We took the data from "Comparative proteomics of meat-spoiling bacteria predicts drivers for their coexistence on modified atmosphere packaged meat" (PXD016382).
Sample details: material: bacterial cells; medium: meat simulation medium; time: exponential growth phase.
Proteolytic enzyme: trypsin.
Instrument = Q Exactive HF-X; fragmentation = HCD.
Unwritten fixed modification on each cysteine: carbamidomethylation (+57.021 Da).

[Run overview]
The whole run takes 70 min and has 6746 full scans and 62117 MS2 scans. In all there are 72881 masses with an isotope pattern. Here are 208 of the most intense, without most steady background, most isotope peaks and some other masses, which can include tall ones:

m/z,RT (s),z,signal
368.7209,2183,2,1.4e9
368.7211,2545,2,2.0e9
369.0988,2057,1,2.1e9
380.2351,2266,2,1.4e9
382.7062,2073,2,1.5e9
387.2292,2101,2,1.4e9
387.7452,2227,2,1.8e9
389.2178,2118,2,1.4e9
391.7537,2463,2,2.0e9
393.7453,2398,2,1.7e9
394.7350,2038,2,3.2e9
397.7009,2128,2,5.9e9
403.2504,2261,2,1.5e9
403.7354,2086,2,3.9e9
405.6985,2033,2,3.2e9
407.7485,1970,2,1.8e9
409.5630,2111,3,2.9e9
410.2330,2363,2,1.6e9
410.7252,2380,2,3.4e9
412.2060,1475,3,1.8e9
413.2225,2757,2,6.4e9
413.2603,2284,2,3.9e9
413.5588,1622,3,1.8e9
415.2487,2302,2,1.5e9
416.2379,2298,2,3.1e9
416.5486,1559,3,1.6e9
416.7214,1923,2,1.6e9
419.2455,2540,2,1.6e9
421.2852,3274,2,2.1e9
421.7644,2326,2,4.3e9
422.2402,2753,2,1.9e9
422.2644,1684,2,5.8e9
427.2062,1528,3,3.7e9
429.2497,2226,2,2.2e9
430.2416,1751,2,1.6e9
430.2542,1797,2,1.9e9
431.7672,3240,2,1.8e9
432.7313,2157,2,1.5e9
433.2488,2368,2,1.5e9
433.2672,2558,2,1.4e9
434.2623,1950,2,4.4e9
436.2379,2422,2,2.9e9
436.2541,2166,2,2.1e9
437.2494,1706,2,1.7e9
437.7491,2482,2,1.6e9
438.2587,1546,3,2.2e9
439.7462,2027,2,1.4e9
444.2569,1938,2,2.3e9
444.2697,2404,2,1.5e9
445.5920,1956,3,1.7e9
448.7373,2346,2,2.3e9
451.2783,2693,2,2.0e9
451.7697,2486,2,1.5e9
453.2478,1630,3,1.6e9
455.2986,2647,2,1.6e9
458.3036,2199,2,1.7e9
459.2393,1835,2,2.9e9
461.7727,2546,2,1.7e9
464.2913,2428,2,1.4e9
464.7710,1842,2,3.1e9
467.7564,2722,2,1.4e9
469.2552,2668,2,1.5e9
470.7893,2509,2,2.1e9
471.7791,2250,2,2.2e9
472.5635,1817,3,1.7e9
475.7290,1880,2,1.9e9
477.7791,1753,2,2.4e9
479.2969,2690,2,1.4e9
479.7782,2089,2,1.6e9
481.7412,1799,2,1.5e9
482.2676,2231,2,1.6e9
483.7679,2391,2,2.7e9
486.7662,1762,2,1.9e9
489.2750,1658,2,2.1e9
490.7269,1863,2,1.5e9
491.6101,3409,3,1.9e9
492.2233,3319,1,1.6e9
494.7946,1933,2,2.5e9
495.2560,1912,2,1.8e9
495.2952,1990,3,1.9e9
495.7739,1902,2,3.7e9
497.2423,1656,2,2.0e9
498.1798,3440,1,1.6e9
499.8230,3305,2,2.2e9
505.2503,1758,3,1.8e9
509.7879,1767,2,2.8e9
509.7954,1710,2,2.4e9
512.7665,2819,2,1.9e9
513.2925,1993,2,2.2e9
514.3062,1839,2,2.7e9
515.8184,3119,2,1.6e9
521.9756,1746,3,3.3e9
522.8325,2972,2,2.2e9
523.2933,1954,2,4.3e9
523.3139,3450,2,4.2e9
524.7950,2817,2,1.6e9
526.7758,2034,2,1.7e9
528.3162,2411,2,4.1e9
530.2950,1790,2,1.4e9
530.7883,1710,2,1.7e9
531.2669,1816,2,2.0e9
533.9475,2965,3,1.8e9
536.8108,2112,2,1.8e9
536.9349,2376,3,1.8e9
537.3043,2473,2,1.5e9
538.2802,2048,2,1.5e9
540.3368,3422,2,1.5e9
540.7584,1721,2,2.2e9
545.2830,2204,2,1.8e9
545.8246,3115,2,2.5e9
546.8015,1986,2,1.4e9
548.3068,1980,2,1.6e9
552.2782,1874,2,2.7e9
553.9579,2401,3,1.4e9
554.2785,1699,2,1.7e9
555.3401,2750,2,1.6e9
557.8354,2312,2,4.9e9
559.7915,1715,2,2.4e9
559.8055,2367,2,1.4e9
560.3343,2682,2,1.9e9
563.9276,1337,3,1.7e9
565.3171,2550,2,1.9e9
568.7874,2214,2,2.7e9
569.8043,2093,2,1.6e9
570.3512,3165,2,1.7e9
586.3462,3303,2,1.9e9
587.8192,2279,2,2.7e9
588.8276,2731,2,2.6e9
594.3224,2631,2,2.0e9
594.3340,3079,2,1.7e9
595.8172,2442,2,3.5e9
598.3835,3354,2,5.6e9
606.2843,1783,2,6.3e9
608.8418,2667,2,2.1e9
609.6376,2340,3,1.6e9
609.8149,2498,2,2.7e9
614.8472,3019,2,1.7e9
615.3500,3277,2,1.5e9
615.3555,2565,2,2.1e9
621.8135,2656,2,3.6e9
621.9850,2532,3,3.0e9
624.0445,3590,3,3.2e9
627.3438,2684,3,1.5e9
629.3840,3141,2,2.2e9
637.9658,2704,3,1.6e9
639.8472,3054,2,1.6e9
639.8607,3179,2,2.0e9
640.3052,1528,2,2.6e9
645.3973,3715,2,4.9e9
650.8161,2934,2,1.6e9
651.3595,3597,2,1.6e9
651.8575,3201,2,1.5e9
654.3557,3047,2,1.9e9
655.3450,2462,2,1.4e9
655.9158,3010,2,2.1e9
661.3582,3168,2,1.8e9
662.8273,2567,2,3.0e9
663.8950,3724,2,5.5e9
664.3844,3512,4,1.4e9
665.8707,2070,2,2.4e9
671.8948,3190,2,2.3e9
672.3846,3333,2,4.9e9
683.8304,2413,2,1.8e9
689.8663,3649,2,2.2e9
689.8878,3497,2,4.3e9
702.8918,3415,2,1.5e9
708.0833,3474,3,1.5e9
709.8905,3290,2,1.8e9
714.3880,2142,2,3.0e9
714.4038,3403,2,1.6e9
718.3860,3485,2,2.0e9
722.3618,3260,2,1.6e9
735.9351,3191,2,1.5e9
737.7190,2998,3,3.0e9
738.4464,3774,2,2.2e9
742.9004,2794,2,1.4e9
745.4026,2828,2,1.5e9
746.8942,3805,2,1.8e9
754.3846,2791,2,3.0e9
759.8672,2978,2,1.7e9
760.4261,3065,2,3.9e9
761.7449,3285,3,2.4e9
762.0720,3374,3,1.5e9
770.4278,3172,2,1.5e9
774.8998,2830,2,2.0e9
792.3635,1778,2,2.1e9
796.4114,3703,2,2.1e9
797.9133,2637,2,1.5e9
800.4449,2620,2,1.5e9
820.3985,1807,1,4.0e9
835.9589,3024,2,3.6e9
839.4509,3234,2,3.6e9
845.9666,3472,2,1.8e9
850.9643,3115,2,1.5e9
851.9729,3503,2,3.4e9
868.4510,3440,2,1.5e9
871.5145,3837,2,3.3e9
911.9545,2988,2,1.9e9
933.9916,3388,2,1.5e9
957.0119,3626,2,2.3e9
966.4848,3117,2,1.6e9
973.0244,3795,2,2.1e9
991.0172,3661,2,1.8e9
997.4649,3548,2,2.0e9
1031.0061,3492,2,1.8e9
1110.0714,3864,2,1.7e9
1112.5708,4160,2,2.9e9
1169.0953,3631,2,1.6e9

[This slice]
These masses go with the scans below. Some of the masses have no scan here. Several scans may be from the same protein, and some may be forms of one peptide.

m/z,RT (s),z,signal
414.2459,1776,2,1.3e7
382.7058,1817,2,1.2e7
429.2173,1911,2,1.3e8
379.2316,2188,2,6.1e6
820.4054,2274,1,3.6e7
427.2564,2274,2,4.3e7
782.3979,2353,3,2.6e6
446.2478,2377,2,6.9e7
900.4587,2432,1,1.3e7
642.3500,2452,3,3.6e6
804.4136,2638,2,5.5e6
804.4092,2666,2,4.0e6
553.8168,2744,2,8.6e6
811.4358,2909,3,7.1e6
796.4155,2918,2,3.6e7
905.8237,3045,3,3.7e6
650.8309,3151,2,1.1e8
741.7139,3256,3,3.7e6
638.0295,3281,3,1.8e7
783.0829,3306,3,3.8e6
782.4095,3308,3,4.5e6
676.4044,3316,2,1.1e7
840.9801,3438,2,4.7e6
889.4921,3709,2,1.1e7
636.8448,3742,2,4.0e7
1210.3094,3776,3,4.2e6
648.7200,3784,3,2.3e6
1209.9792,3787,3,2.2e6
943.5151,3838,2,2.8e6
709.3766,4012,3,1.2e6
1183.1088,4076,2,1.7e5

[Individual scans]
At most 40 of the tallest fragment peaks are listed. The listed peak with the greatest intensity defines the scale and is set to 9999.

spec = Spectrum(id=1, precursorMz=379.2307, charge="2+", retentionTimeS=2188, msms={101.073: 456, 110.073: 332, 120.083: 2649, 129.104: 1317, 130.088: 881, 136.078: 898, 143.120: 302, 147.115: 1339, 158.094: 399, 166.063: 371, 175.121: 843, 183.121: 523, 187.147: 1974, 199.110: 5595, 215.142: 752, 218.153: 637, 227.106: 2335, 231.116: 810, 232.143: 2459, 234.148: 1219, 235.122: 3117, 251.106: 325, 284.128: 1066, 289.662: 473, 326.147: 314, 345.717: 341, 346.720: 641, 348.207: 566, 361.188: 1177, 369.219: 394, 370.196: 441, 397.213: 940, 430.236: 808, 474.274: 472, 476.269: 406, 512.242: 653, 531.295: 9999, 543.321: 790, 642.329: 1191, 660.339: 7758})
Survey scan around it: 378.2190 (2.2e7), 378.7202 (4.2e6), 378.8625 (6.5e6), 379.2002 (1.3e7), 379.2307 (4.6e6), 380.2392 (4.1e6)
Assignments: 129.104 -> y1-H2O+, 130.088 -> y1-NH3+, 147.115 -> y1+, 187.147 -> a2+, 215.142 -> b2+, 218.153 -> y2+, 430.236 -> y4+, 543.321 -> y5+
Best hit: TLLPDAK (very likely)
From: ABC transporter substrate-binding protein (CKN69_10075, A0A5F0MBX2)
Likely interfering peptide: PHIQFDYSK (3+), giving 234.148 -> y2+, 235.122 -> b2+, 348.207 -> b3+, 397.213 -> y3+, 476.269 -> b4+, 512.242 -> y4+

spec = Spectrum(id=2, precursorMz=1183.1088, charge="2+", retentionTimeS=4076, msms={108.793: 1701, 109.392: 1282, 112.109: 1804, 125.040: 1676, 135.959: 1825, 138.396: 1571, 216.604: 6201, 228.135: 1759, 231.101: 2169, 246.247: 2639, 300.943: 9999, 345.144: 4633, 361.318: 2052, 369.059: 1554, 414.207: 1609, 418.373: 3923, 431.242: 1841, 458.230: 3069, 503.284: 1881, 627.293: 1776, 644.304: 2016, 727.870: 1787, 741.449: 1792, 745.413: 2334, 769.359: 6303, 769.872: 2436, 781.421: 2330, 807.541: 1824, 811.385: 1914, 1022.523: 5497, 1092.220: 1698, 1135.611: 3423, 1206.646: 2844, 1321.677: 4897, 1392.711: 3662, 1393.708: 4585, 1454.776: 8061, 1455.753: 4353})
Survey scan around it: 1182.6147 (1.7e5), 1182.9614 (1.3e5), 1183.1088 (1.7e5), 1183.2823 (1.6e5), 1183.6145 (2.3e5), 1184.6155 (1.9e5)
Assignments: none
Best hit: no confident match

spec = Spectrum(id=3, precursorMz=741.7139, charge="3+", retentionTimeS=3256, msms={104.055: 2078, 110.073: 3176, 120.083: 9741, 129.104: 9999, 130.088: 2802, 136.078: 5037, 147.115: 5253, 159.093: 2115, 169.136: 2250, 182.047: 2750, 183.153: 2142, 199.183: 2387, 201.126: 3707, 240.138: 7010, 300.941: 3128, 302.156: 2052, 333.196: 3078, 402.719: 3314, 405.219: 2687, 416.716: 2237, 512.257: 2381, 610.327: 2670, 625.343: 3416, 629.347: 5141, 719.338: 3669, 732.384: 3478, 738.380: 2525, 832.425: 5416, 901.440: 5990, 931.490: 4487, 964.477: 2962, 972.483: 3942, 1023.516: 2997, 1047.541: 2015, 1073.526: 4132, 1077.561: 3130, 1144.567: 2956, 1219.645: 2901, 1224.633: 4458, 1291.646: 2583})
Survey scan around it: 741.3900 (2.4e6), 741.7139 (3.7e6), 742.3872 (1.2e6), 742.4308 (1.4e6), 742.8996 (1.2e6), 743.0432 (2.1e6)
Assignments: 104.055 -> imm. M, 110.073 -> imm. H, 120.083 -> imm. F, 129.104 -> y1-H2O+, 130.088 -> y1-NH3+, 136.078 -> imm. Y, 147.115 -> y1+, 416.716 -> b7++, 719.338 -> b6+, 738.380 -> y6+, 832.425 -> b7+, 901.440 -> y7+, 931.490 -> b8+, 972.483 -> y8+, 1073.526 -> y9+, 1144.567 -> y10+, 1291.646 -> y11+
Best hit: MQHPPQIVFATAYDEYALK picked at isotope +1 (near certain)
From: DNA-binding response regulator (CKN69_10150, A0A5F0MC35)

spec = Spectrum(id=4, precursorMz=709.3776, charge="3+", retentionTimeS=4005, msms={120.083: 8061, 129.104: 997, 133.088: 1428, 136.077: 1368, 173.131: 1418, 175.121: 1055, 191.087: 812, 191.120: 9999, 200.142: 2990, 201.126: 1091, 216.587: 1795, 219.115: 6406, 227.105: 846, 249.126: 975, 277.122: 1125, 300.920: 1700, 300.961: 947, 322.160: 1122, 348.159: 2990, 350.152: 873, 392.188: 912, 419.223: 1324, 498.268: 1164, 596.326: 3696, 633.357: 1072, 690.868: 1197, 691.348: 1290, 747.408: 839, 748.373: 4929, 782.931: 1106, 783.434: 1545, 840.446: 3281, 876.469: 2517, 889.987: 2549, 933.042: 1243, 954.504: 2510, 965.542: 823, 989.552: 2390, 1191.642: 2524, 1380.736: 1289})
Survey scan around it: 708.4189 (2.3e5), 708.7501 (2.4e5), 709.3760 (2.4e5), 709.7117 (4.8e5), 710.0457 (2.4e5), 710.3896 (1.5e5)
Assignments: 120.083 -> imm. F, 136.077 -> imm. Y, 175.121 -> y1+, 191.120 -> a2+, 219.115 -> b2+, 249.126 -> internal FE-CO, 277.122 -> internal FE, 348.159 -> b3+, 392.188 -> internal IDY, 633.357 -> y10++, 690.868 -> y11++, 747.408 -> y12++, 748.373 -> y6+, 782.931 -> y13++, 783.434 -> y13++ 13C, 840.446 -> y14++, 876.469 -> y7+, 889.987 -> y15++, 954.504 -> y16++, 989.552 -> y8+, 1380.736 -> y11+
Best hit: AFEVDAIDYILKPFEAER (near certain)
From: DNA-binding response regulator (CKN69_10150, A0A5F0MC35)

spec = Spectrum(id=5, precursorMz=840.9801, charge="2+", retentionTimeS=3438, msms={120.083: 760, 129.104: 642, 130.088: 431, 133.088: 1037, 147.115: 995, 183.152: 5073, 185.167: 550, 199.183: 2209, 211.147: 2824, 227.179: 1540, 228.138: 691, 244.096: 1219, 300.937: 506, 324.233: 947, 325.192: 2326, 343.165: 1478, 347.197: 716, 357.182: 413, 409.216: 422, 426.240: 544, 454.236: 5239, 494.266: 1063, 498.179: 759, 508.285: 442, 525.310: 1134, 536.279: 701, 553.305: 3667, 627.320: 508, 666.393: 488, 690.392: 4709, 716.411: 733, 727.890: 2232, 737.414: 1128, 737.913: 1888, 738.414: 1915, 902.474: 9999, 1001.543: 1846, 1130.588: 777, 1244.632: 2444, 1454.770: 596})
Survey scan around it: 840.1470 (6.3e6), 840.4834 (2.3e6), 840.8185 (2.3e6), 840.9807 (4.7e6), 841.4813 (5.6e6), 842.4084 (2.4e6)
Assignments: 120.083 -> imm. F, 129.104 -> y1-H2O+, 130.088 -> y1-NH3+, 147.115 -> y1+, 183.152 -> internal LP-CO, 199.183 -> a2+, 211.147 -> internal LP, 227.179 -> b2+, 228.138 -> internal IN, 244.096 -> internal NE, 324.233 -> b3+, 325.192 -> internal PIN, 343.165 -> internal NEV, 347.197 -> y3+, 357.182 -> internal INE, 409.216 -> internal VPDP, 454.236 -> internal PINE, 494.266 -> y4+, 553.305 -> internal PINEV, 627.320 -> internal PDPVFA, 690.392 -> y6+, 727.890 -> y13++, 902.474 -> y8+, 1001.543 -> y9+, 1130.588 -> y10+, 1244.632 -> y11+, 1454.770 -> y13+
Best hit: ILPINEVPDPVFAEK (near certain)
From: PTS sugar transporter subunit IIABC (CKN69_02750, A0A2R8A4A2)

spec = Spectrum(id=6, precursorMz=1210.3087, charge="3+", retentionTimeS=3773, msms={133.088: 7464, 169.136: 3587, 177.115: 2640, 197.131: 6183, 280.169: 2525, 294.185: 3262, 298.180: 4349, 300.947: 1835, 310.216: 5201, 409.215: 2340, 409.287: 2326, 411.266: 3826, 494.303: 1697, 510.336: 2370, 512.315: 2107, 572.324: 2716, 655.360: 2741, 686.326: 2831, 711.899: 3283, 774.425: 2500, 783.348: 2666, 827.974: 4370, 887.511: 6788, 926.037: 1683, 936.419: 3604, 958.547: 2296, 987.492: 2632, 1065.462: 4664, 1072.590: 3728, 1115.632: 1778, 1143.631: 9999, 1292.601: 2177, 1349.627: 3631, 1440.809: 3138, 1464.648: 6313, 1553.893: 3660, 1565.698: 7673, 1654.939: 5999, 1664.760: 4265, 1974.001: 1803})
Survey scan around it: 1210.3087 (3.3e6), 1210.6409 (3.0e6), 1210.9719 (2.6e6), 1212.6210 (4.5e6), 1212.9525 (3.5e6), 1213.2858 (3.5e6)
Assignments: 169.136 -> internal PV-CO, 197.131 -> internal PV, 280.169 -> internal PSI-H2O, 294.185 -> y2+, 298.180 -> internal PSI, 310.216 -> internal PVI, 409.215 -> y3+, 409.287 -> internal PVIV, 411.266 -> internal PSII, 510.336 -> internal PVIVT, 512.315 -> internal PSIIT, 572.324 -> b10++, 655.360 -> b12-H2O++, 686.326 -> y5+, 711.899 -> b13-H2O++, 774.425 -> b6+, 783.348 -> y13++, 827.974 -> b15++, 887.511 -> b7+, 926.037 -> b17++, 936.419 -> y7+, 958.547 -> b8+, 987.492 -> y17++, 1065.462 -> y8+, 1072.590 -> b9+, 1115.632 -> a10+, 1143.631 -> b10+, 1292.601 -> y10+, 1349.627 -> y11+, 1440.809 -> b13+, 1464.648 -> y12+, 1553.893 -> b14+, 1565.698 -> y13+, 1654.939 -> b15+, 1664.760 -> y14+, 1974.001 -> y17+
Best hit: IDREFLIANAPSIITPVIVTN(deam)GNIESYNYDFK picked at isotope +1 (very likely)
From: PTS sugar transporter subunit IIABC (CKN69_02750, A0A2R8A4A2)

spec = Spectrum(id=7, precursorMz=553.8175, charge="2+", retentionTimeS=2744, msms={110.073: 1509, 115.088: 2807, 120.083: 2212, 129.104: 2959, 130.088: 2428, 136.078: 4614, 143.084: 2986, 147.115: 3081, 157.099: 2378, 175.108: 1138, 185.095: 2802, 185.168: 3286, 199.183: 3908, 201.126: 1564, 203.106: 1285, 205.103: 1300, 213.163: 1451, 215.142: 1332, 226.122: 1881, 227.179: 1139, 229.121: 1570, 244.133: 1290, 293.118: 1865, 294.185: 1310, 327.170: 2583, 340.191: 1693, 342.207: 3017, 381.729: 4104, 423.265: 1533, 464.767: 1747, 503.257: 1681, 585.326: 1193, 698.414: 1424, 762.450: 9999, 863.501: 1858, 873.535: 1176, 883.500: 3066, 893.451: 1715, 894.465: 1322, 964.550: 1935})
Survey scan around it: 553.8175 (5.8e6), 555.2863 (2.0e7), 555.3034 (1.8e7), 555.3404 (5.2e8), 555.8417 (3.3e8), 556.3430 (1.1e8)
Assignments: 115.088 -> a2+, 129.104 -> y1-H2O+, 130.088 -> y1-NH3+, 136.078 -> imm. Y, 143.084 -> b2+, 147.115 -> y1+, 175.108 -> internal TT-CO, 185.095 -> internal TT-H2O, 203.106 -> internal TT, 226.122 -> b3-H2O+, 244.133 -> b3+, 293.118 -> internal EY, 327.170 -> b4-H2O+, 340.191 -> internal PIE, 381.729 -> y6++, 423.265 -> y3+, 503.257 -> internal PIEY, 762.450 -> y6+, 863.501 -> y7+, 964.550 -> y8+
Best hit: AATTPIEYLK (near certain)
From: ABC transporter substrate-binding protein (CKN69_10075, A0A5F0MBX2)

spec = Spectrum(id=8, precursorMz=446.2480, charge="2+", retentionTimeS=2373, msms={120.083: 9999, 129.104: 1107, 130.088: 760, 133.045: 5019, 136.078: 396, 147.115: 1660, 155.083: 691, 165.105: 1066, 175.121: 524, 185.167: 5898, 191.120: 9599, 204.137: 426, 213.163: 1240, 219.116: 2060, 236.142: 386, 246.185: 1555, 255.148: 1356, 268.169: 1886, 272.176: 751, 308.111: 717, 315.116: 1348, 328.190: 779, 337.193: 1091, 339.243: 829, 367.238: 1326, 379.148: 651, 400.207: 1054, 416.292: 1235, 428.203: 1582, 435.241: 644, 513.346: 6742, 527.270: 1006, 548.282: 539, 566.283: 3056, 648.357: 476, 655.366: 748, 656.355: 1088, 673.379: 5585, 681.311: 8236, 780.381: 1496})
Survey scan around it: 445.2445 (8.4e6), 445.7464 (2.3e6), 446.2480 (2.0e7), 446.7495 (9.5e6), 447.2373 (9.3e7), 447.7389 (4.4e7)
Assignments: 120.083 -> imm. F, 129.104 -> y1-H2O+, 130.088 -> y1-NH3+, 133.045 -> imm. C(cam), 147.115 -> y1+, 155.083 -> internal PG, 185.167 -> internal IV-CO, 191.120 -> a2+, 213.163 -> internal IV, 219.116 -> b2+, 246.185 -> y2+, 268.169 -> internal PGI, 308.111 -> internal FC, 315.116 -> internal CPG, 337.193 -> y6++, 367.238 -> internal PGIV, 379.148 -> b3+, 416.292 -> y4+, 428.203 -> internal CPGI, 513.346 -> y5+, 656.355 -> y6-NH3+, 673.379 -> y6+
Best hit: AFCPGIVK (near certain)
From: diacetyl reductase [(S)-acetoin forming] (CKN69_03125, A0A7Z8CZS2)

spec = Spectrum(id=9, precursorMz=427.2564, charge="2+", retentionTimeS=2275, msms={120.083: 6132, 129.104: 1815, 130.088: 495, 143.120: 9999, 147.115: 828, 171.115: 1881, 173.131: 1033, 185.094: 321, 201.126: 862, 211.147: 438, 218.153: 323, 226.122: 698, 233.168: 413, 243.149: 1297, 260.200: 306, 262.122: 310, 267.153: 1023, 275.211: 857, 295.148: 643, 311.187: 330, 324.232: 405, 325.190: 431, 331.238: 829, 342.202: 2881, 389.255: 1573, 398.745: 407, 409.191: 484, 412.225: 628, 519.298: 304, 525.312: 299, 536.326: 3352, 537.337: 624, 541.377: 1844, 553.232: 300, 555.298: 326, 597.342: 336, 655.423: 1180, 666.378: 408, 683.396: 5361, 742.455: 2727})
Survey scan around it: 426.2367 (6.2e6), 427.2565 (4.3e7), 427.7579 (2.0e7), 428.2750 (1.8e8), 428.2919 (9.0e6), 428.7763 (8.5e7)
Assignments: 120.083 -> imm. F, 129.104 -> y1-H2O+, 130.088 -> y1-NH3+, 143.120 -> a2+, 147.115 -> y1+, 171.115 -> b2+, 243.149 -> internal NK, 262.122 -> internal FN, 267.153 -> internal FF-CO, 275.211 -> y2+, 295.148 -> internal FF, 342.202 -> y5++, 389.255 -> y3+, 398.745 -> y6++, 409.191 -> internal FFN, 519.298 -> y4-NH3+, 536.326 -> y4+, 683.396 -> y5+
Best hit: GLFFNKK (very likely)
From: PTS sugar transporter subunit IIABC (CKN69_02750, A0A2R8A4A2)

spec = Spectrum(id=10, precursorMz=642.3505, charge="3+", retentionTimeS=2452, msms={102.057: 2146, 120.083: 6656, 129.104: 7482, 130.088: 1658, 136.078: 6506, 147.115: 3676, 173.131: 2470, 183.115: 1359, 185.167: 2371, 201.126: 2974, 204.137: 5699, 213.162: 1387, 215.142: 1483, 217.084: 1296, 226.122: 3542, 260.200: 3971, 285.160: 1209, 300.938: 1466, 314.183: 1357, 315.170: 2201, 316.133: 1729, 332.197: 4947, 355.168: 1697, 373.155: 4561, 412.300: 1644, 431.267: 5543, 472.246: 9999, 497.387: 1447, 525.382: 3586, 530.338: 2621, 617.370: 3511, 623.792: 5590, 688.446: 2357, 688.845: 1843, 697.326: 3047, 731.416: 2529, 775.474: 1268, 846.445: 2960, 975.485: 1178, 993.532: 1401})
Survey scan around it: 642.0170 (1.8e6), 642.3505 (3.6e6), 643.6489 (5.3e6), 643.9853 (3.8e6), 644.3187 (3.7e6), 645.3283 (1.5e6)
Assignments: 102.057 -> imm. E, 129.104 -> y1-H2O+, 130.088 -> y1-NH3+, 136.078 -> imm. Y, 147.115 -> y1+, 204.137 -> y2+, 217.084 -> internal SE, 285.160 -> internal VQG, 315.170 -> y3-NH3+, 332.197 -> y3+, 412.300 -> b4+, 431.267 -> y4+, 497.387 -> a5+, 525.382 -> b5+, 530.338 -> y5+, 617.370 -> y6+, 688.446 -> b6+, 688.845 -> b13-H2O++, 731.416 -> y7+, 775.474 -> b7+, 846.445 -> y8+, 975.485 -> y9+
Best hit: KIGIIYSSSEDNSVVQGK picked at isotope +1 (near certain)
From: ABC transporter substrate-binding protein (CKN69_10075, A0A5F0MBX2)

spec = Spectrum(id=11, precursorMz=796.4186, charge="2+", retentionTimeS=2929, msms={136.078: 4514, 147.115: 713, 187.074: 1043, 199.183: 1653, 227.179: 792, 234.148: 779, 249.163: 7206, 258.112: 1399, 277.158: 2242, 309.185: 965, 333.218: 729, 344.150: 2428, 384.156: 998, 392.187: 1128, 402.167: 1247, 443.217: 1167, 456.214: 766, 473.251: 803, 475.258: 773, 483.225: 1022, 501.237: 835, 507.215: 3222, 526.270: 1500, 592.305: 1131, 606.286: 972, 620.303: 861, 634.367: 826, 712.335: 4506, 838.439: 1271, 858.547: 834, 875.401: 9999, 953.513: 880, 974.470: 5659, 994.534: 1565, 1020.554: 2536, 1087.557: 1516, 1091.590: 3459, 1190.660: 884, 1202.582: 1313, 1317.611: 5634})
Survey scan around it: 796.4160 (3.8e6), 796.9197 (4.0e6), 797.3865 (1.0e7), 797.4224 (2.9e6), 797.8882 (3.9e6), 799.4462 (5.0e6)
Assignments: 147.115 -> y1+, 234.148 -> y2+, 333.218 -> y3+, 384.156 -> b5-H2O+, 402.167 -> b5+, 483.225 -> b6-H2O+, 501.237 -> b6+, 634.367 -> y6+, 1020.554 -> y10+, 1091.590 -> y11+, 1190.660 -> y12+
Best hit: GSGEAVAGETVAMVVSK (very likely)
From: PTS sugar transporter subunit IIABC (CKN69_02750, A0A2R8A4A2)
Likely interfering peptide: YIDDLVYGESYTR (2+), giving 277.158 -> b2+, 392.187 -> b3+, 507.215 -> b4+, 526.270 -> y4+, 620.303 -> b5+, 712.335 -> y6+, 875.401 -> y7+, 974.470 -> y8+, 1087.557 -> y9+, 1202.582 -> y10+, 1317.611 -> y11+

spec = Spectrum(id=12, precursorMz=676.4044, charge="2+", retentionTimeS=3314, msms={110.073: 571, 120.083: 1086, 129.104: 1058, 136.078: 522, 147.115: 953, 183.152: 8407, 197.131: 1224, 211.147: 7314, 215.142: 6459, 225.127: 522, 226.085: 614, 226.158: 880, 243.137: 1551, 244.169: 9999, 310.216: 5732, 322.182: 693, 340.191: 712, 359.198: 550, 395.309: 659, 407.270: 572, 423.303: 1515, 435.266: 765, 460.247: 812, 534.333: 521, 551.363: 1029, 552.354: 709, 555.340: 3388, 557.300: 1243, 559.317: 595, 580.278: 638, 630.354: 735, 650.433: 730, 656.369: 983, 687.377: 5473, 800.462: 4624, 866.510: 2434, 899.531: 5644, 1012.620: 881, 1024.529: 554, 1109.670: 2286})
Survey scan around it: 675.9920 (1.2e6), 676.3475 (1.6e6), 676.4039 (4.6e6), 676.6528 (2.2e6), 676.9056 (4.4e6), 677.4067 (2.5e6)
Assignments: 129.104 -> y1-H2O+, 147.115 -> y1+, 183.152 -> internal IP-CO, 211.147 -> internal IP, 215.142 -> a2+, 225.127 -> b2-H2O+, 226.158 -> y2-H2O+, 243.137 -> b2+, 244.169 -> y2+, 310.216 -> internal PIV, 322.182 -> b3-H2O+, 340.191 -> b3+, 359.198 -> y3+, 423.303 -> internal IPIV, 435.266 -> b4-H2O+, 460.247 -> y4+, 534.333 -> b5-H2O+, 551.363 -> internal PIVLGA, 555.340 -> y11++, 559.317 -> y5+, 630.354 -> y6+, 687.377 -> y7+, 800.462 -> y8+, 899.531 -> y9+, 1012.620 -> y10+, 1109.670 -> y11+
Best hit: EIPIVLGAVTDPK (near certain)
From: ABC transporter substrate-binding protein (CKN69_10075, A0A5F0MBX2)

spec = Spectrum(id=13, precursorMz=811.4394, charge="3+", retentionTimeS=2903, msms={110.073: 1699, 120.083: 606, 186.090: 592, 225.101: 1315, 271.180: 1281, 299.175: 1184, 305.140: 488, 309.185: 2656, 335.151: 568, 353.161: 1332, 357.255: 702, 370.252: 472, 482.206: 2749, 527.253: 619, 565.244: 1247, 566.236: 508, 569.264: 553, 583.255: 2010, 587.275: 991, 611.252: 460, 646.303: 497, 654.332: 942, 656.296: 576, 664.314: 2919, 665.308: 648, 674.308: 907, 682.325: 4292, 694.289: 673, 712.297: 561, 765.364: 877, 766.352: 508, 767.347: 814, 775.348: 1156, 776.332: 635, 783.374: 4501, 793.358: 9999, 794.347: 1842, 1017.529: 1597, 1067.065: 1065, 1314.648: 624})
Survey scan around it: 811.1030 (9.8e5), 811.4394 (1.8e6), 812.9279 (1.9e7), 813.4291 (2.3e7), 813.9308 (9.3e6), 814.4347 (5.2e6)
Assignments: 110.073 -> imm. H, 186.090 -> b3+, 271.180 -> a4+, 299.175 -> b4+, 357.255 -> y3+, 1017.529 -> y20++, 1067.065 -> y21++
Best hit: GAGLVADNQHPGGNITGVSDLTPIK picked at isotope +1 (toss-up)
From: ABC transporter substrate-binding protein (CKN69_10075, A0A5F0MBX2), if the peptide is right

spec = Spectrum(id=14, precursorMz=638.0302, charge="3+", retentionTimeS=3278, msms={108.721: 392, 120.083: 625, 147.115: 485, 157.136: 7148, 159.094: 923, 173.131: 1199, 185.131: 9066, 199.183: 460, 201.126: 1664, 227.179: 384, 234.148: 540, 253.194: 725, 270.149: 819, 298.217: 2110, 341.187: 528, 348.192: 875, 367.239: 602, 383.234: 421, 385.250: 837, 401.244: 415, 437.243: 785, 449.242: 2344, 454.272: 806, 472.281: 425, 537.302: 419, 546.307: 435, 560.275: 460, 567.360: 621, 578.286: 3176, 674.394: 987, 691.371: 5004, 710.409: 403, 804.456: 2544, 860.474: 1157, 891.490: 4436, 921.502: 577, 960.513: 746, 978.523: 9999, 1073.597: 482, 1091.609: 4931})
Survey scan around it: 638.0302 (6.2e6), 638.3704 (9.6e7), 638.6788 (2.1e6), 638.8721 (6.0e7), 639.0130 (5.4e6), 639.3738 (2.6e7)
Assignments: 120.083 -> imm. F, 147.115 -> y1+, 159.094 -> imm. W, 674.394 -> y7+, 710.409 -> b6+, 860.474 -> y8+, 921.502 -> b9-H2O+
Best hit: VFHINVAGTIWGTQAAVK (toss-up)
From: diacetyl reductase [(S)-acetoin forming] (CKN69_03125, A0A7Z8CZS2), if the peptide is right

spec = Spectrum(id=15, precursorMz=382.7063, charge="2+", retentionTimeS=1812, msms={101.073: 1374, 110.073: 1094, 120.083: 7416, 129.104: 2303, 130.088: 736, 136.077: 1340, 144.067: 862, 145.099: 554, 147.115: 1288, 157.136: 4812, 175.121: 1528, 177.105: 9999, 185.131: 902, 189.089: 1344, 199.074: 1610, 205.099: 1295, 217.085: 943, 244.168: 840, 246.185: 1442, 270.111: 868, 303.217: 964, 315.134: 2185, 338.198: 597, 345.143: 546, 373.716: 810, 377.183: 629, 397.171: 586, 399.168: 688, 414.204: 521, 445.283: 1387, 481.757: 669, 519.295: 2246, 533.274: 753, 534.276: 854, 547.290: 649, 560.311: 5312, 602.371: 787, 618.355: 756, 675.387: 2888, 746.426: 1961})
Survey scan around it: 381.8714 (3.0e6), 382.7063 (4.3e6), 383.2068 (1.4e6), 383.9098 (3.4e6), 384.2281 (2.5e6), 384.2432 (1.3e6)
Assignments: 101.073 -> imm. Q, 120.083 -> imm. F, 129.104 -> y1-H2O+, 130.088 -> y1-NH3+, 147.115 -> y1+, 177.105 -> a2+, 205.099 -> b2+, 246.185 -> y2+, 315.134 -> internal DAQ, 414.204 -> internal DAQV, 445.283 -> y4+, 560.311 -> y5+
Best hit: GFDAQVK (likely)
From: PTS sugar transporter subunit IIABC (CKN69_02750, A0A2R8A4A2), if the peptide is right

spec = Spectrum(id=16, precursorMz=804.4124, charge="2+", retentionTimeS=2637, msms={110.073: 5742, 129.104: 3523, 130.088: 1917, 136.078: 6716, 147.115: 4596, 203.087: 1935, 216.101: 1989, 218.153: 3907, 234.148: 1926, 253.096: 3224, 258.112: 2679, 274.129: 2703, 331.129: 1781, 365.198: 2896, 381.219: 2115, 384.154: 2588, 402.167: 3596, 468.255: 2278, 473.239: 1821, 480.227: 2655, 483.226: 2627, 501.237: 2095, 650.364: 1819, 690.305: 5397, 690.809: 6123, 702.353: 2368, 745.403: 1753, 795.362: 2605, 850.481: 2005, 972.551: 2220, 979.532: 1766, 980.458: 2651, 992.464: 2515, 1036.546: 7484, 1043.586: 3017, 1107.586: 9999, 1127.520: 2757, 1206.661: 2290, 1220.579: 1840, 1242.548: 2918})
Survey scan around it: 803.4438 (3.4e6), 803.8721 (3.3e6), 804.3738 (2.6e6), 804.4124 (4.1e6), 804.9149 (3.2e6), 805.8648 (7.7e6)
Compared with scan 11, the neutral mass is about 15.99 Da heavier. Recurring here: scan 11's b5+, b6+, y1+ and y2+. Shifted by that mass: that scan's y6+ to 650.364, y10+ to 1036.546, y11+ to 1107.586, y12+ to 1206.661.
Assignments: 129.104 -> y1-H2O+, 130.088 -> y1-NH3+, 147.115 -> y1+, 234.148 -> y2+, 258.112 -> internal GEA, 331.129 -> b4+, 384.154 -> b5-H2O+, 402.167 -> b5+, 473.239 -> a6+, 483.226 -> b6-H2O+, 501.237 -> b6+, 650.364 -> y6+, 850.481 -> y8+, 972.551 -> y10-CH4SO+, 979.532 -> y9+, 1036.546 -> y10+, 1043.586 -> y11-CH4SO+, 1107.586 -> y11+, 1206.661 -> y12+
Best hit: GSGEAVAGETVAM(ox)VVSK (near certain)
From: PTS sugar transporter subunit IIABC (CKN69_02750, A0A2R8A4A2)
Likely interfering peptide: LNHDFYDYASYAK (2+), giving 218.153 -> y2+, 365.198 -> b3+, 381.219 -> y3+, 468.255 -> y4+, 480.227 -> b4+, 702.353 -> y6+, 1127.520 -> y9+, 1242.548 -> y10+

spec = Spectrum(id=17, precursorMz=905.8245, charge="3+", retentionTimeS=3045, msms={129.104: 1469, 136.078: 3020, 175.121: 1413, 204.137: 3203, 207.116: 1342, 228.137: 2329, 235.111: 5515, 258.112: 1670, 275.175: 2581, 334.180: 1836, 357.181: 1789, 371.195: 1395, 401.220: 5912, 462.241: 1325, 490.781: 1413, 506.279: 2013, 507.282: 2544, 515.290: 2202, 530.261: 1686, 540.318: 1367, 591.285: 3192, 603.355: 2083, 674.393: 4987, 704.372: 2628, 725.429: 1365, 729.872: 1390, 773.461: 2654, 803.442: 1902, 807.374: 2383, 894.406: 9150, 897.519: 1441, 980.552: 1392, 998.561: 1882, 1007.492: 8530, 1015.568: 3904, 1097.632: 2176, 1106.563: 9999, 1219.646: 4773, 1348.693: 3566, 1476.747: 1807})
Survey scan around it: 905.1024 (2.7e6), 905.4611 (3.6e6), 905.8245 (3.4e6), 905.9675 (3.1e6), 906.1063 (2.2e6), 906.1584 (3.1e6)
Assignments: 129.104 -> y1-H2O+, 204.137 -> y2+, 275.175 -> y3+, 490.781 -> b10-H2O++, 515.290 -> b5+, 540.318 -> b11-H2O++, 603.355 -> y6+, 674.393 -> y7+, 725.429 -> b7+, 773.461 -> y8+, 897.519 -> b9+, 980.552 -> b10-H2O+, 998.561 -> b10+, 1015.568 -> y10+, 1097.632 -> b11+
Best hit: KSGLEPITATVSSTNDVNQVATNLAGK (very likely)
From: ABC transporter substrate-binding protein (CKN69_10075, A0A5F0MBX2)
Likely interfering peptide: YAVQEIVISNYEPER (2+), giving 175.121 -> y1+, 235.111 -> b2+, 334.180 -> b3+, 401.220 -> y3+, 462.241 -> b4+, 530.261 -> y4+, 591.285 -> b5+, 704.372 -> b6+, 803.442 -> b7+, 807.374 -> y6+, 894.406 -> y7+, 1007.492 -> y8+, 1106.563 -> y9+, 1219.646 -> y10+, 1348.693 -> y11+, 1476.747 -> y12+

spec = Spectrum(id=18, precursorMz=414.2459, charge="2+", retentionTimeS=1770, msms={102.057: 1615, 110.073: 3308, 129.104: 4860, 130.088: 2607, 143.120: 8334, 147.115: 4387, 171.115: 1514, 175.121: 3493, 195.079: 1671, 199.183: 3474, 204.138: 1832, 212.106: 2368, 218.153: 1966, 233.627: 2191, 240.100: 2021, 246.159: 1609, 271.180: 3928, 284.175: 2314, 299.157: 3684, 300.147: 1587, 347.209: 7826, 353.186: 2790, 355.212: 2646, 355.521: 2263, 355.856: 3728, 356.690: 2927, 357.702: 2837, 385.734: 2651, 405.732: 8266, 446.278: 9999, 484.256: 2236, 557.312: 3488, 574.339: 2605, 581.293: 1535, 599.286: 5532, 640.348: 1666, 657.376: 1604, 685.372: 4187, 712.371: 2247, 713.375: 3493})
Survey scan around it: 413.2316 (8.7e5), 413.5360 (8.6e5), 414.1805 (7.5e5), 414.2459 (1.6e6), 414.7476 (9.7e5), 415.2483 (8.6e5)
Assignments: 143.120 -> a2+, 171.115 -> b2+, 175.121 -> y1+, 246.159 -> y2+, 347.209 -> y3+, 385.734 -> y7++, 405.732 -> precursor-NH3++, 446.278 -> y4+, 557.312 -> y5-NH3+, 574.339 -> y5+, 640.348 -> y6-NH3+, 657.376 -> y6+
Best hit: GIT(-h2o)QVTAR (very likely)
From: diacetyl reductase [(S)-acetoin forming] (CKN69_03125, A0A7Z8CZS2)

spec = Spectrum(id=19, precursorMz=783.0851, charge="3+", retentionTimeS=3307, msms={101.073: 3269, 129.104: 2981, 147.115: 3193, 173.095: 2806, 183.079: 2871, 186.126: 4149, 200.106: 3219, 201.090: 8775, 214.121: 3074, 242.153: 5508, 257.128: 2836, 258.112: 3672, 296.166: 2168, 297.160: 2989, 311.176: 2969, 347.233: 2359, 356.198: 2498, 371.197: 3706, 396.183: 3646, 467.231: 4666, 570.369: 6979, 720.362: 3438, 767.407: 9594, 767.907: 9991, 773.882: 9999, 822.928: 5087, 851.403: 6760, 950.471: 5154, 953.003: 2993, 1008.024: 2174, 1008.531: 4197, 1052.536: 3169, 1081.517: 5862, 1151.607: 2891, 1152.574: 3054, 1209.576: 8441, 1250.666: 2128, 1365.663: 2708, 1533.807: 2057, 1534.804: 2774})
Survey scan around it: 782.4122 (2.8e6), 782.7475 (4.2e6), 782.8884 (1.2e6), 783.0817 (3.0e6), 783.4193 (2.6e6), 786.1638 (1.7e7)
Assignments: 101.073 -> imm. Q, 129.104 -> y1-H2O+, 147.115 -> y1+, 173.095 -> a2+, 183.079 -> b2-H2O+, 201.090 -> b2+, 296.166 -> b3-H2O+, 347.233 -> y3+, 371.197 -> internal IQE, 570.369 -> y5-H2O+, 767.407 -> y12++, 767.907 -> y12++ 13C, 822.928 -> y13-NH3++, 1008.024 -> y16-NH3++, 1008.531 -> y16-NH3++ 13C, 1250.666 -> y10+, 1533.807 -> y12+, 1534.804 -> y12+ 13C
Best hit: EAIQEIQPWFNHTYQITVK picked at isotope +2 (very likely)
From: DNA-binding response regulator (CKN69_10150, A0A5F0MC35)

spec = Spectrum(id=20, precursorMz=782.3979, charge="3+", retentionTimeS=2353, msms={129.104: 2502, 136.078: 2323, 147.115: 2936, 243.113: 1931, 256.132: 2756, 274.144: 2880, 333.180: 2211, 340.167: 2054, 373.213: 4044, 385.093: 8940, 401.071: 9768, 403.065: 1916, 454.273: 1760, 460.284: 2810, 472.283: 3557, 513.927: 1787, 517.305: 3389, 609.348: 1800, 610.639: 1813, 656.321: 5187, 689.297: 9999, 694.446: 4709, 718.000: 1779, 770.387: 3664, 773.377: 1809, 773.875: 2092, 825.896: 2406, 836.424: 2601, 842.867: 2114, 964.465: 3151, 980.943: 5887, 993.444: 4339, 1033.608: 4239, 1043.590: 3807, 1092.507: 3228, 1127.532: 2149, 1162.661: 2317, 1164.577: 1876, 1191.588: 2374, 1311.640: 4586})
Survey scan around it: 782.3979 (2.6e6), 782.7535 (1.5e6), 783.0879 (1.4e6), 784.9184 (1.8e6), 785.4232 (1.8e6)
Assignments: none
Best hit: no reliable match

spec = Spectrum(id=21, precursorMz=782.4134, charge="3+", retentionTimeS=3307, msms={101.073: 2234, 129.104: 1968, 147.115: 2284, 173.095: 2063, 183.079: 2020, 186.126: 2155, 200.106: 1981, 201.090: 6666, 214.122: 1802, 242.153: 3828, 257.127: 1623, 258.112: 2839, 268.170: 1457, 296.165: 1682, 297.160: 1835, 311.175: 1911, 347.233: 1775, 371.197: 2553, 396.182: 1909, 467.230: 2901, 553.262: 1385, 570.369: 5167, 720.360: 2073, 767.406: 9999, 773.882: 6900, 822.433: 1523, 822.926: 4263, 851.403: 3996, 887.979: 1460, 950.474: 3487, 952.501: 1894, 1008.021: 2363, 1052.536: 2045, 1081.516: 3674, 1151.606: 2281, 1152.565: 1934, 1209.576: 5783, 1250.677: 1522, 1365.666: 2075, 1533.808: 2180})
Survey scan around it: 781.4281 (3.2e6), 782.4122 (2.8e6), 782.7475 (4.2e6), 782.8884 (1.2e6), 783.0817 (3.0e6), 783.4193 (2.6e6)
Assignments: 101.073 -> imm. Q, 129.104 -> y1-H2O+, 147.115 -> y1+, 173.095 -> a2+, 183.079 -> b2-H2O+, 201.090 -> b2+, 242.153 -> internal IQ, 258.112 -> internal QE, 296.165 -> b3-H2O+, 347.233 -> y3+, 371.197 -> internal IQE, 570.369 -> y5-H2O+, 767.406 -> y12++, 822.433 -> y13-H2O++, 822.926 -> y13-NH3++, 887.979 -> y14++, 952.501 -> y15++, 1008.021 -> y16-NH3++, 1250.677 -> y10+, 1533.808 -> y12+
Best hit: EAIQEIQPWFNHTYQITVK (very likely)
From: DNA-binding response regulator (CKN69_10150, A0A5F0MC35)
Likely interfering peptide: QAGVGAMVMSEISER (2+), giving 200.106 -> b2+, 257.127 -> b3+, 720.360 -> y6+, 851.403 -> y7+, 950.474 -> y8+, 1081.516 -> y9+, 1209.576 -> y11+, 1365.666 -> y13+

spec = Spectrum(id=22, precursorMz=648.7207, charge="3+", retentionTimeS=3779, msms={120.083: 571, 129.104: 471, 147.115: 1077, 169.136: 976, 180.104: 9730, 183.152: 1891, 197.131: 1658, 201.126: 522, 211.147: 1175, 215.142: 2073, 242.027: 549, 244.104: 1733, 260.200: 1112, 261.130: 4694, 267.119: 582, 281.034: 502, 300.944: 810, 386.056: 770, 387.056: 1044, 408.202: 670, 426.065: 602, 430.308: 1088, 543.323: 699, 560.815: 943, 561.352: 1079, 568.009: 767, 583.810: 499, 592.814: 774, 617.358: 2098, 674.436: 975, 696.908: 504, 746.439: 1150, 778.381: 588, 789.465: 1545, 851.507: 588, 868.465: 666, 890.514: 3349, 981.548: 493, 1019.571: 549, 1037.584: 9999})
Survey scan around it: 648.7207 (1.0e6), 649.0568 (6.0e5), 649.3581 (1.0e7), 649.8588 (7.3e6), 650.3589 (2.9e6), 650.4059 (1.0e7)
Assignments: 129.104 -> y1-H2O+, 147.115 -> y1+, 215.142 -> a2+, 543.323 -> y5+, 568.009 -> y16+++, 696.908 -> y13++, 746.439 -> y14++, 851.507 -> y16++, 868.465 -> y8+, 890.514 -> b17-H2O++, 981.548 -> y9+
Best hit: EIPIVGILQLTSHPALDK (very likely)
From: ABC transporter substrate-binding protein (CKN69_10075, A0A5F0MBX2)

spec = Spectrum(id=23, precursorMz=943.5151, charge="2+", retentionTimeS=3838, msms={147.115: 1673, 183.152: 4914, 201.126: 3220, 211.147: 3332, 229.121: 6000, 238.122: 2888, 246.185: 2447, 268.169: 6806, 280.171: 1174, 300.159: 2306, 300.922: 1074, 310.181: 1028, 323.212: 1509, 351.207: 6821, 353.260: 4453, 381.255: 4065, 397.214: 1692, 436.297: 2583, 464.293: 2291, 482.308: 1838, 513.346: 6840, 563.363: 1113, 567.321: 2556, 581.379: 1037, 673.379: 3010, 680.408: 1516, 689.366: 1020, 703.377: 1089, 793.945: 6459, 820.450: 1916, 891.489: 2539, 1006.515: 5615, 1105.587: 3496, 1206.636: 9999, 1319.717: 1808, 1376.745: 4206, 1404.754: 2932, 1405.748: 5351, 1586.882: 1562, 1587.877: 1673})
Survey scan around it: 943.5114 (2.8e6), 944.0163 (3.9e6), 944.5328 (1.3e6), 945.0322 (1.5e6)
Relative to scan 8, this peptide measures about 994.53 Da heavier. Recurring here: scan 8's y1+, y2+, y5+ and y6+.
Assignments: 147.115 -> y1+, 183.152 -> internal PL-CO, 201.126 -> a2+, 211.147 -> internal PL, 229.121 -> b2+, 246.185 -> y2+, 268.169 -> internal PLG, 300.159 -> b3+, 381.255 -> internal PLGI, 397.214 -> b4+, 513.346 -> y5+, 567.321 -> b6+, 673.379 -> y6+, 680.408 -> b7+, 793.945 -> y15++, 820.450 -> y7+, 891.489 -> y8+, 1006.515 -> y9+, 1105.587 -> y10+, 1206.636 -> y11+, 1319.717 -> y12+, 1376.745 -> y13+, 1586.882 -> y15+, 1587.877 -> y15+ 13C
Best hit: DLAPLGITVN(deam)AFCPGIVK (near certain)
From: diacetyl reductase [(S)-acetoin forming] (CKN69_03125, A0A7Z8CZS2)

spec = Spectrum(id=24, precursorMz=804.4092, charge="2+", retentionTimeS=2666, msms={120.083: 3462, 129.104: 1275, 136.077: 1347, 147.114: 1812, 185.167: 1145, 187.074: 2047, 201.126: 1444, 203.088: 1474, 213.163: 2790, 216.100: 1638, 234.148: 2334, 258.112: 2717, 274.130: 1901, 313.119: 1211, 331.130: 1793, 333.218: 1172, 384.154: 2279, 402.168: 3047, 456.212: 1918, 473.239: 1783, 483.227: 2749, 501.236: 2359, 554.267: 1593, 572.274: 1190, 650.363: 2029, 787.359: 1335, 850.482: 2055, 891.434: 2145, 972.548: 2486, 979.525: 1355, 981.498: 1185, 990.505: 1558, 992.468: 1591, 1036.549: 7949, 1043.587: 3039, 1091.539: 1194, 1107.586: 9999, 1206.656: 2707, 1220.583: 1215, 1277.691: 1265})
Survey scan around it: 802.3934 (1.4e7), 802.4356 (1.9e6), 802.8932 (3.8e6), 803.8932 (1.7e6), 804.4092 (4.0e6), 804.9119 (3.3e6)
Same precursor as scan 16 and at about the same time. The peaks in common include that scan's y1+, y2+, y6+, y8+, y9+, y10+, y11+ and y12+.
Assignments: 129.104 -> y1-H2O+, 147.114 -> y1+, 187.074 -> internal GE, 201.126 -> internal TV, 234.148 -> y2+, 258.112 -> internal GEA, 313.119 -> b4-H2O+, 331.130 -> b4+, 333.218 -> y3+, 384.154 -> b5-H2O+, 402.168 -> b5+, 473.239 -> a6+, 483.227 -> b6-H2O+, 501.236 -> b6+, 554.267 -> b7-H2O+, 572.274 -> b7+, 650.363 -> y6+, 850.482 -> y8+, 972.548 -> y10-CH4SO+, 979.525 -> y9+, 1036.549 -> y10+, 1043.587 -> y11-CH4SO+, 1107.586 -> y11+, 1206.656 -> y12+, 1277.691 -> y13+
Best hit: GSGEAVAGETVAM(ox)VVSK (near certain)
From: PTS sugar transporter subunit IIABC (CKN69_02750, A0A2R8A4A2)

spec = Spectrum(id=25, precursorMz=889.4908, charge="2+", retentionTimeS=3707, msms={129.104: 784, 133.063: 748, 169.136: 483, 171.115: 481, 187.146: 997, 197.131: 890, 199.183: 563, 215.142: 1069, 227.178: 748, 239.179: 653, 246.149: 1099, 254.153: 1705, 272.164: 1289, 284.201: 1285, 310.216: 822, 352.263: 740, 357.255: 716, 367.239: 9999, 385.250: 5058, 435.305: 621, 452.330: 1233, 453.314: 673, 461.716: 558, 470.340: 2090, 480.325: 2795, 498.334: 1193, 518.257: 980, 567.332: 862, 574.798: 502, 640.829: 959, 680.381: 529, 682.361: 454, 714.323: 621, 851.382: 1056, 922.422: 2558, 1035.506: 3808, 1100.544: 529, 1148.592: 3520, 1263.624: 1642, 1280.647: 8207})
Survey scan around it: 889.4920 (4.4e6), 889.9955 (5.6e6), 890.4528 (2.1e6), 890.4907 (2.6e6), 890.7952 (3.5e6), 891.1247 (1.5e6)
Assignments: 133.063 -> y1+, 171.115 -> b2+, 187.146 -> internal IT-CO, 197.131 -> internal IT-H2O, 199.183 -> internal II-CO, 215.142 -> internal IT, 227.178 -> internal II, 246.149 -> y2+, 254.153 -> internal GIT-H2O, 272.164 -> internal GIT, 284.201 -> b3+, 357.255 -> a4+, 367.239 -> b4-H2O+, 385.250 -> b4+, 470.340 -> a5+, 480.325 -> b5-H2O+, 498.334 -> b5+, 567.332 -> y5+, 640.829 -> y11++, 682.361 -> y6+, 714.323 -> internal PQEMLD, 1263.624 -> y11-NH3+, 1280.647 -> y11+
Best hit: LGITIPQEMLDHAIIN (near certain)
From: ABC transporter substrate-binding protein (CKN69_10075, A0A5F0MBX2)

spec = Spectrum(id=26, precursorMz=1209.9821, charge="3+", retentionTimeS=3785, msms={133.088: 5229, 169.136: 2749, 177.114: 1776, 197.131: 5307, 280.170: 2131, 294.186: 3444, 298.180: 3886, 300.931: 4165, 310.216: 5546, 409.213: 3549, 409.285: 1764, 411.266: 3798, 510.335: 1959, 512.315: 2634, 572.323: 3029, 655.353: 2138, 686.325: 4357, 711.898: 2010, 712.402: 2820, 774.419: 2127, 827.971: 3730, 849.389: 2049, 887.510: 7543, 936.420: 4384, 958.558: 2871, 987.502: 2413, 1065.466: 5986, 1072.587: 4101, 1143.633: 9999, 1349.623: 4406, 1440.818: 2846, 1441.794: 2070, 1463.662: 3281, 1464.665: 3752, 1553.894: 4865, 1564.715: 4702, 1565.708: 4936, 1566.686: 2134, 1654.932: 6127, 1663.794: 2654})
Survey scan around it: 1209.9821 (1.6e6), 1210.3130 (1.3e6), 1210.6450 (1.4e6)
Assignments: 169.136 -> internal PV-CO, 197.131 -> internal PV, 280.170 -> internal PSI-H2O, 294.186 -> y2+, 298.180 -> internal PSI, 310.216 -> internal PVI, 409.213 -> y3+, 409.285 -> internal PVIV, 411.266 -> internal PSII, 510.335 -> internal PVIVT, 512.315 -> internal PSIIT, 572.323 -> b10++, 655.353 -> b12-H2O++, 686.325 -> y5+, 711.898 -> b13-H2O++, 712.402 -> b13-H2O++ 13C, 774.419 -> b6+, 827.971 -> b15++, 849.389 -> y6+, 887.510 -> b7+, 936.420 -> y7+, 958.558 -> b8+, 1065.466 -> y8+, 1072.587 -> b9+, 1143.633 -> b10+, 1349.623 -> y11+, 1440.818 -> b13+, 1463.662 -> y12+, 1464.665 -> y12+ 13C, 1553.894 -> b14+, 1564.715 -> y13+, 1565.708 -> y13+ 13C, 1654.932 -> b15+, 1663.794 -> y14+
Best hit: IDREFLIANAPSIITPVIVTNGNIESYNYDFK picked at isotope +1 (very likely)
From: PTS sugar transporter subunit IIABC (CKN69_02750, A0A2R8A4A2)

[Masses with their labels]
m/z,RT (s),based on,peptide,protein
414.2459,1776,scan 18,GIT(-h2o)QVTAR,diacetyl reductase [(S)-acetoin forming] (A0A7Z8CZS2)
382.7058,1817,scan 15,GFDAQVK (uncertain),"PTS sugar transporter subunit IIABC (A0A2R8A4A2), if the peptide is right"
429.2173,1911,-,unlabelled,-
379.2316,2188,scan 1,TLLPDAK,ABC transporter substrate-binding protein (A0A5F0MBX2)
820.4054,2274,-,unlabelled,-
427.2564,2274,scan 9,GLFFNKK,PTS sugar transporter subunit IIABC (A0A2R8A4A2)
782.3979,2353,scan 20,unlabelled,-
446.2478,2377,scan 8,AFCPGIVK,diacetyl reductase [(S)-acetoin forming] (A0A7Z8CZS2)
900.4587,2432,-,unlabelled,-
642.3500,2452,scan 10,KIGIIYSSSEDNSVVQGK picked at isotope +1,ABC transporter substrate-binding protein (A0A5F0MBX2)
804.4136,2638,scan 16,GSGEAVAGETVAM(ox)VVSK,PTS sugar transporter subunit IIABC (A0A2R8A4A2)
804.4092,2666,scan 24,GSGEAVAGETVAM(ox)VVSK,PTS sugar transporter subunit IIABC (A0A2R8A4A2)
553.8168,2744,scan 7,AATTPIEYLK,ABC transporter substrate-binding protein (A0A5F0MBX2)
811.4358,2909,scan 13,GAGLVADNQHPGGNITGVSDLTPIK picked at isotope +1 (uncertain),"ABC transporter substrate-binding protein (A0A5F0MBX2), if the peptide is right"
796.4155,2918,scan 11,GSGEAVAGETVAMVVSK,PTS sugar transporter subunit IIABC (A0A2R8A4A2)
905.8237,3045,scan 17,KSGLEPITATVSSTNDVNQVATNLAGK,ABC transporter substrate-binding protein (A0A5F0MBX2)
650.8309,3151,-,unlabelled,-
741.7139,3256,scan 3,MQHPPQIVFATAYDEYALK picked at isotope +1,DNA-binding response regulator (A0A5F0MC35)
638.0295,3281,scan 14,VFHINVAGTIWGTQAAVK (uncertain),"diacetyl reductase [(S)-acetoin forming] (A0A7Z8CZS2), if the peptide is right"
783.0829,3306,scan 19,EAIQEIQPWFNHTYQITVK picked at isotope +2,DNA-binding response regulator (A0A5F0MC35)
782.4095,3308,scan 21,EAIQEIQPWFNHTYQITVK,DNA-binding response regulator (A0A5F0MC35)
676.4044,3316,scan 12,EIPIVLGAVTDPK,ABC transporter substrate-binding protein (A0A5F0MBX2)
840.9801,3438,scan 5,ILPINEVPDPVFAEK,PTS sugar transporter subunit IIABC (A0A2R8A4A2)
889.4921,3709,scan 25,LGITIPQEMLDHAIIN,ABC transporter substrate-binding protein (A0A5F0MBX2)
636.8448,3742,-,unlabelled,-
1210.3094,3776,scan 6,IDREFLIANAPSIITPVIVTN(deam)GNIESYNYDFK picked at isotope +1,PTS sugar transporter subunit IIABC (A0A2R8A4A2)
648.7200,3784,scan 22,EIPIVGILQLTSHPALDK,ABC transporter substrate-binding protein (A0A5F0MBX2)
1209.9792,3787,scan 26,IDREFLIANAPSIITPVIVTNGNIESYNYDFK picked at isotope +1,PTS sugar transporter subunit IIABC (A0A2R8A4A2)
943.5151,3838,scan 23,DLAPLGITVN(deam)AFCPGIVK,diacetyl reductase [(S)-acetoin forming] (A0A7Z8CZS2)
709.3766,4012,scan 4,AFEVDAIDYILKPFEAER,DNA-binding response regulator (A0A5F0MC35)
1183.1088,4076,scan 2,unlabelled,-

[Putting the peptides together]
- Scans 1, 7, 10, 12, 17, 22 and 25: 7 peptides of ABC transporter substrate-binding protein (CKN69_10075, A0A5F0MBX2). These scans cover residues 32-49, 115-127, 160-184, 192-218, 289-298 and 312-327 of its 327 residues. Scan 13 may belong here too.
- Scans 3, 4, 19 and 21: 3 peptides of DNA-binding response regulator (CKN69_10150, A0A5F0MC35). These scans cover residues 71-107 and 203-221 of its 243 residues.
- Scans 5, 6, 9, 11, 16, 24 and 26: 4 peptides of PTS sugar transporter subunit IIABC (CKN69_02750, A0A2R8A4A2). These scans cover residues 2-8, 31-45 and 123-171 of its 172 residues. Scan 15 may belong here too.
- Scans 8, 18 and 23: 3 peptides of diacetyl reductase [(S)-acetoin forming] (CKN69_03125, A0A7Z8CZS2). These scans cover residues 165-190 of its 260 residues. Scan 14 may belong here too.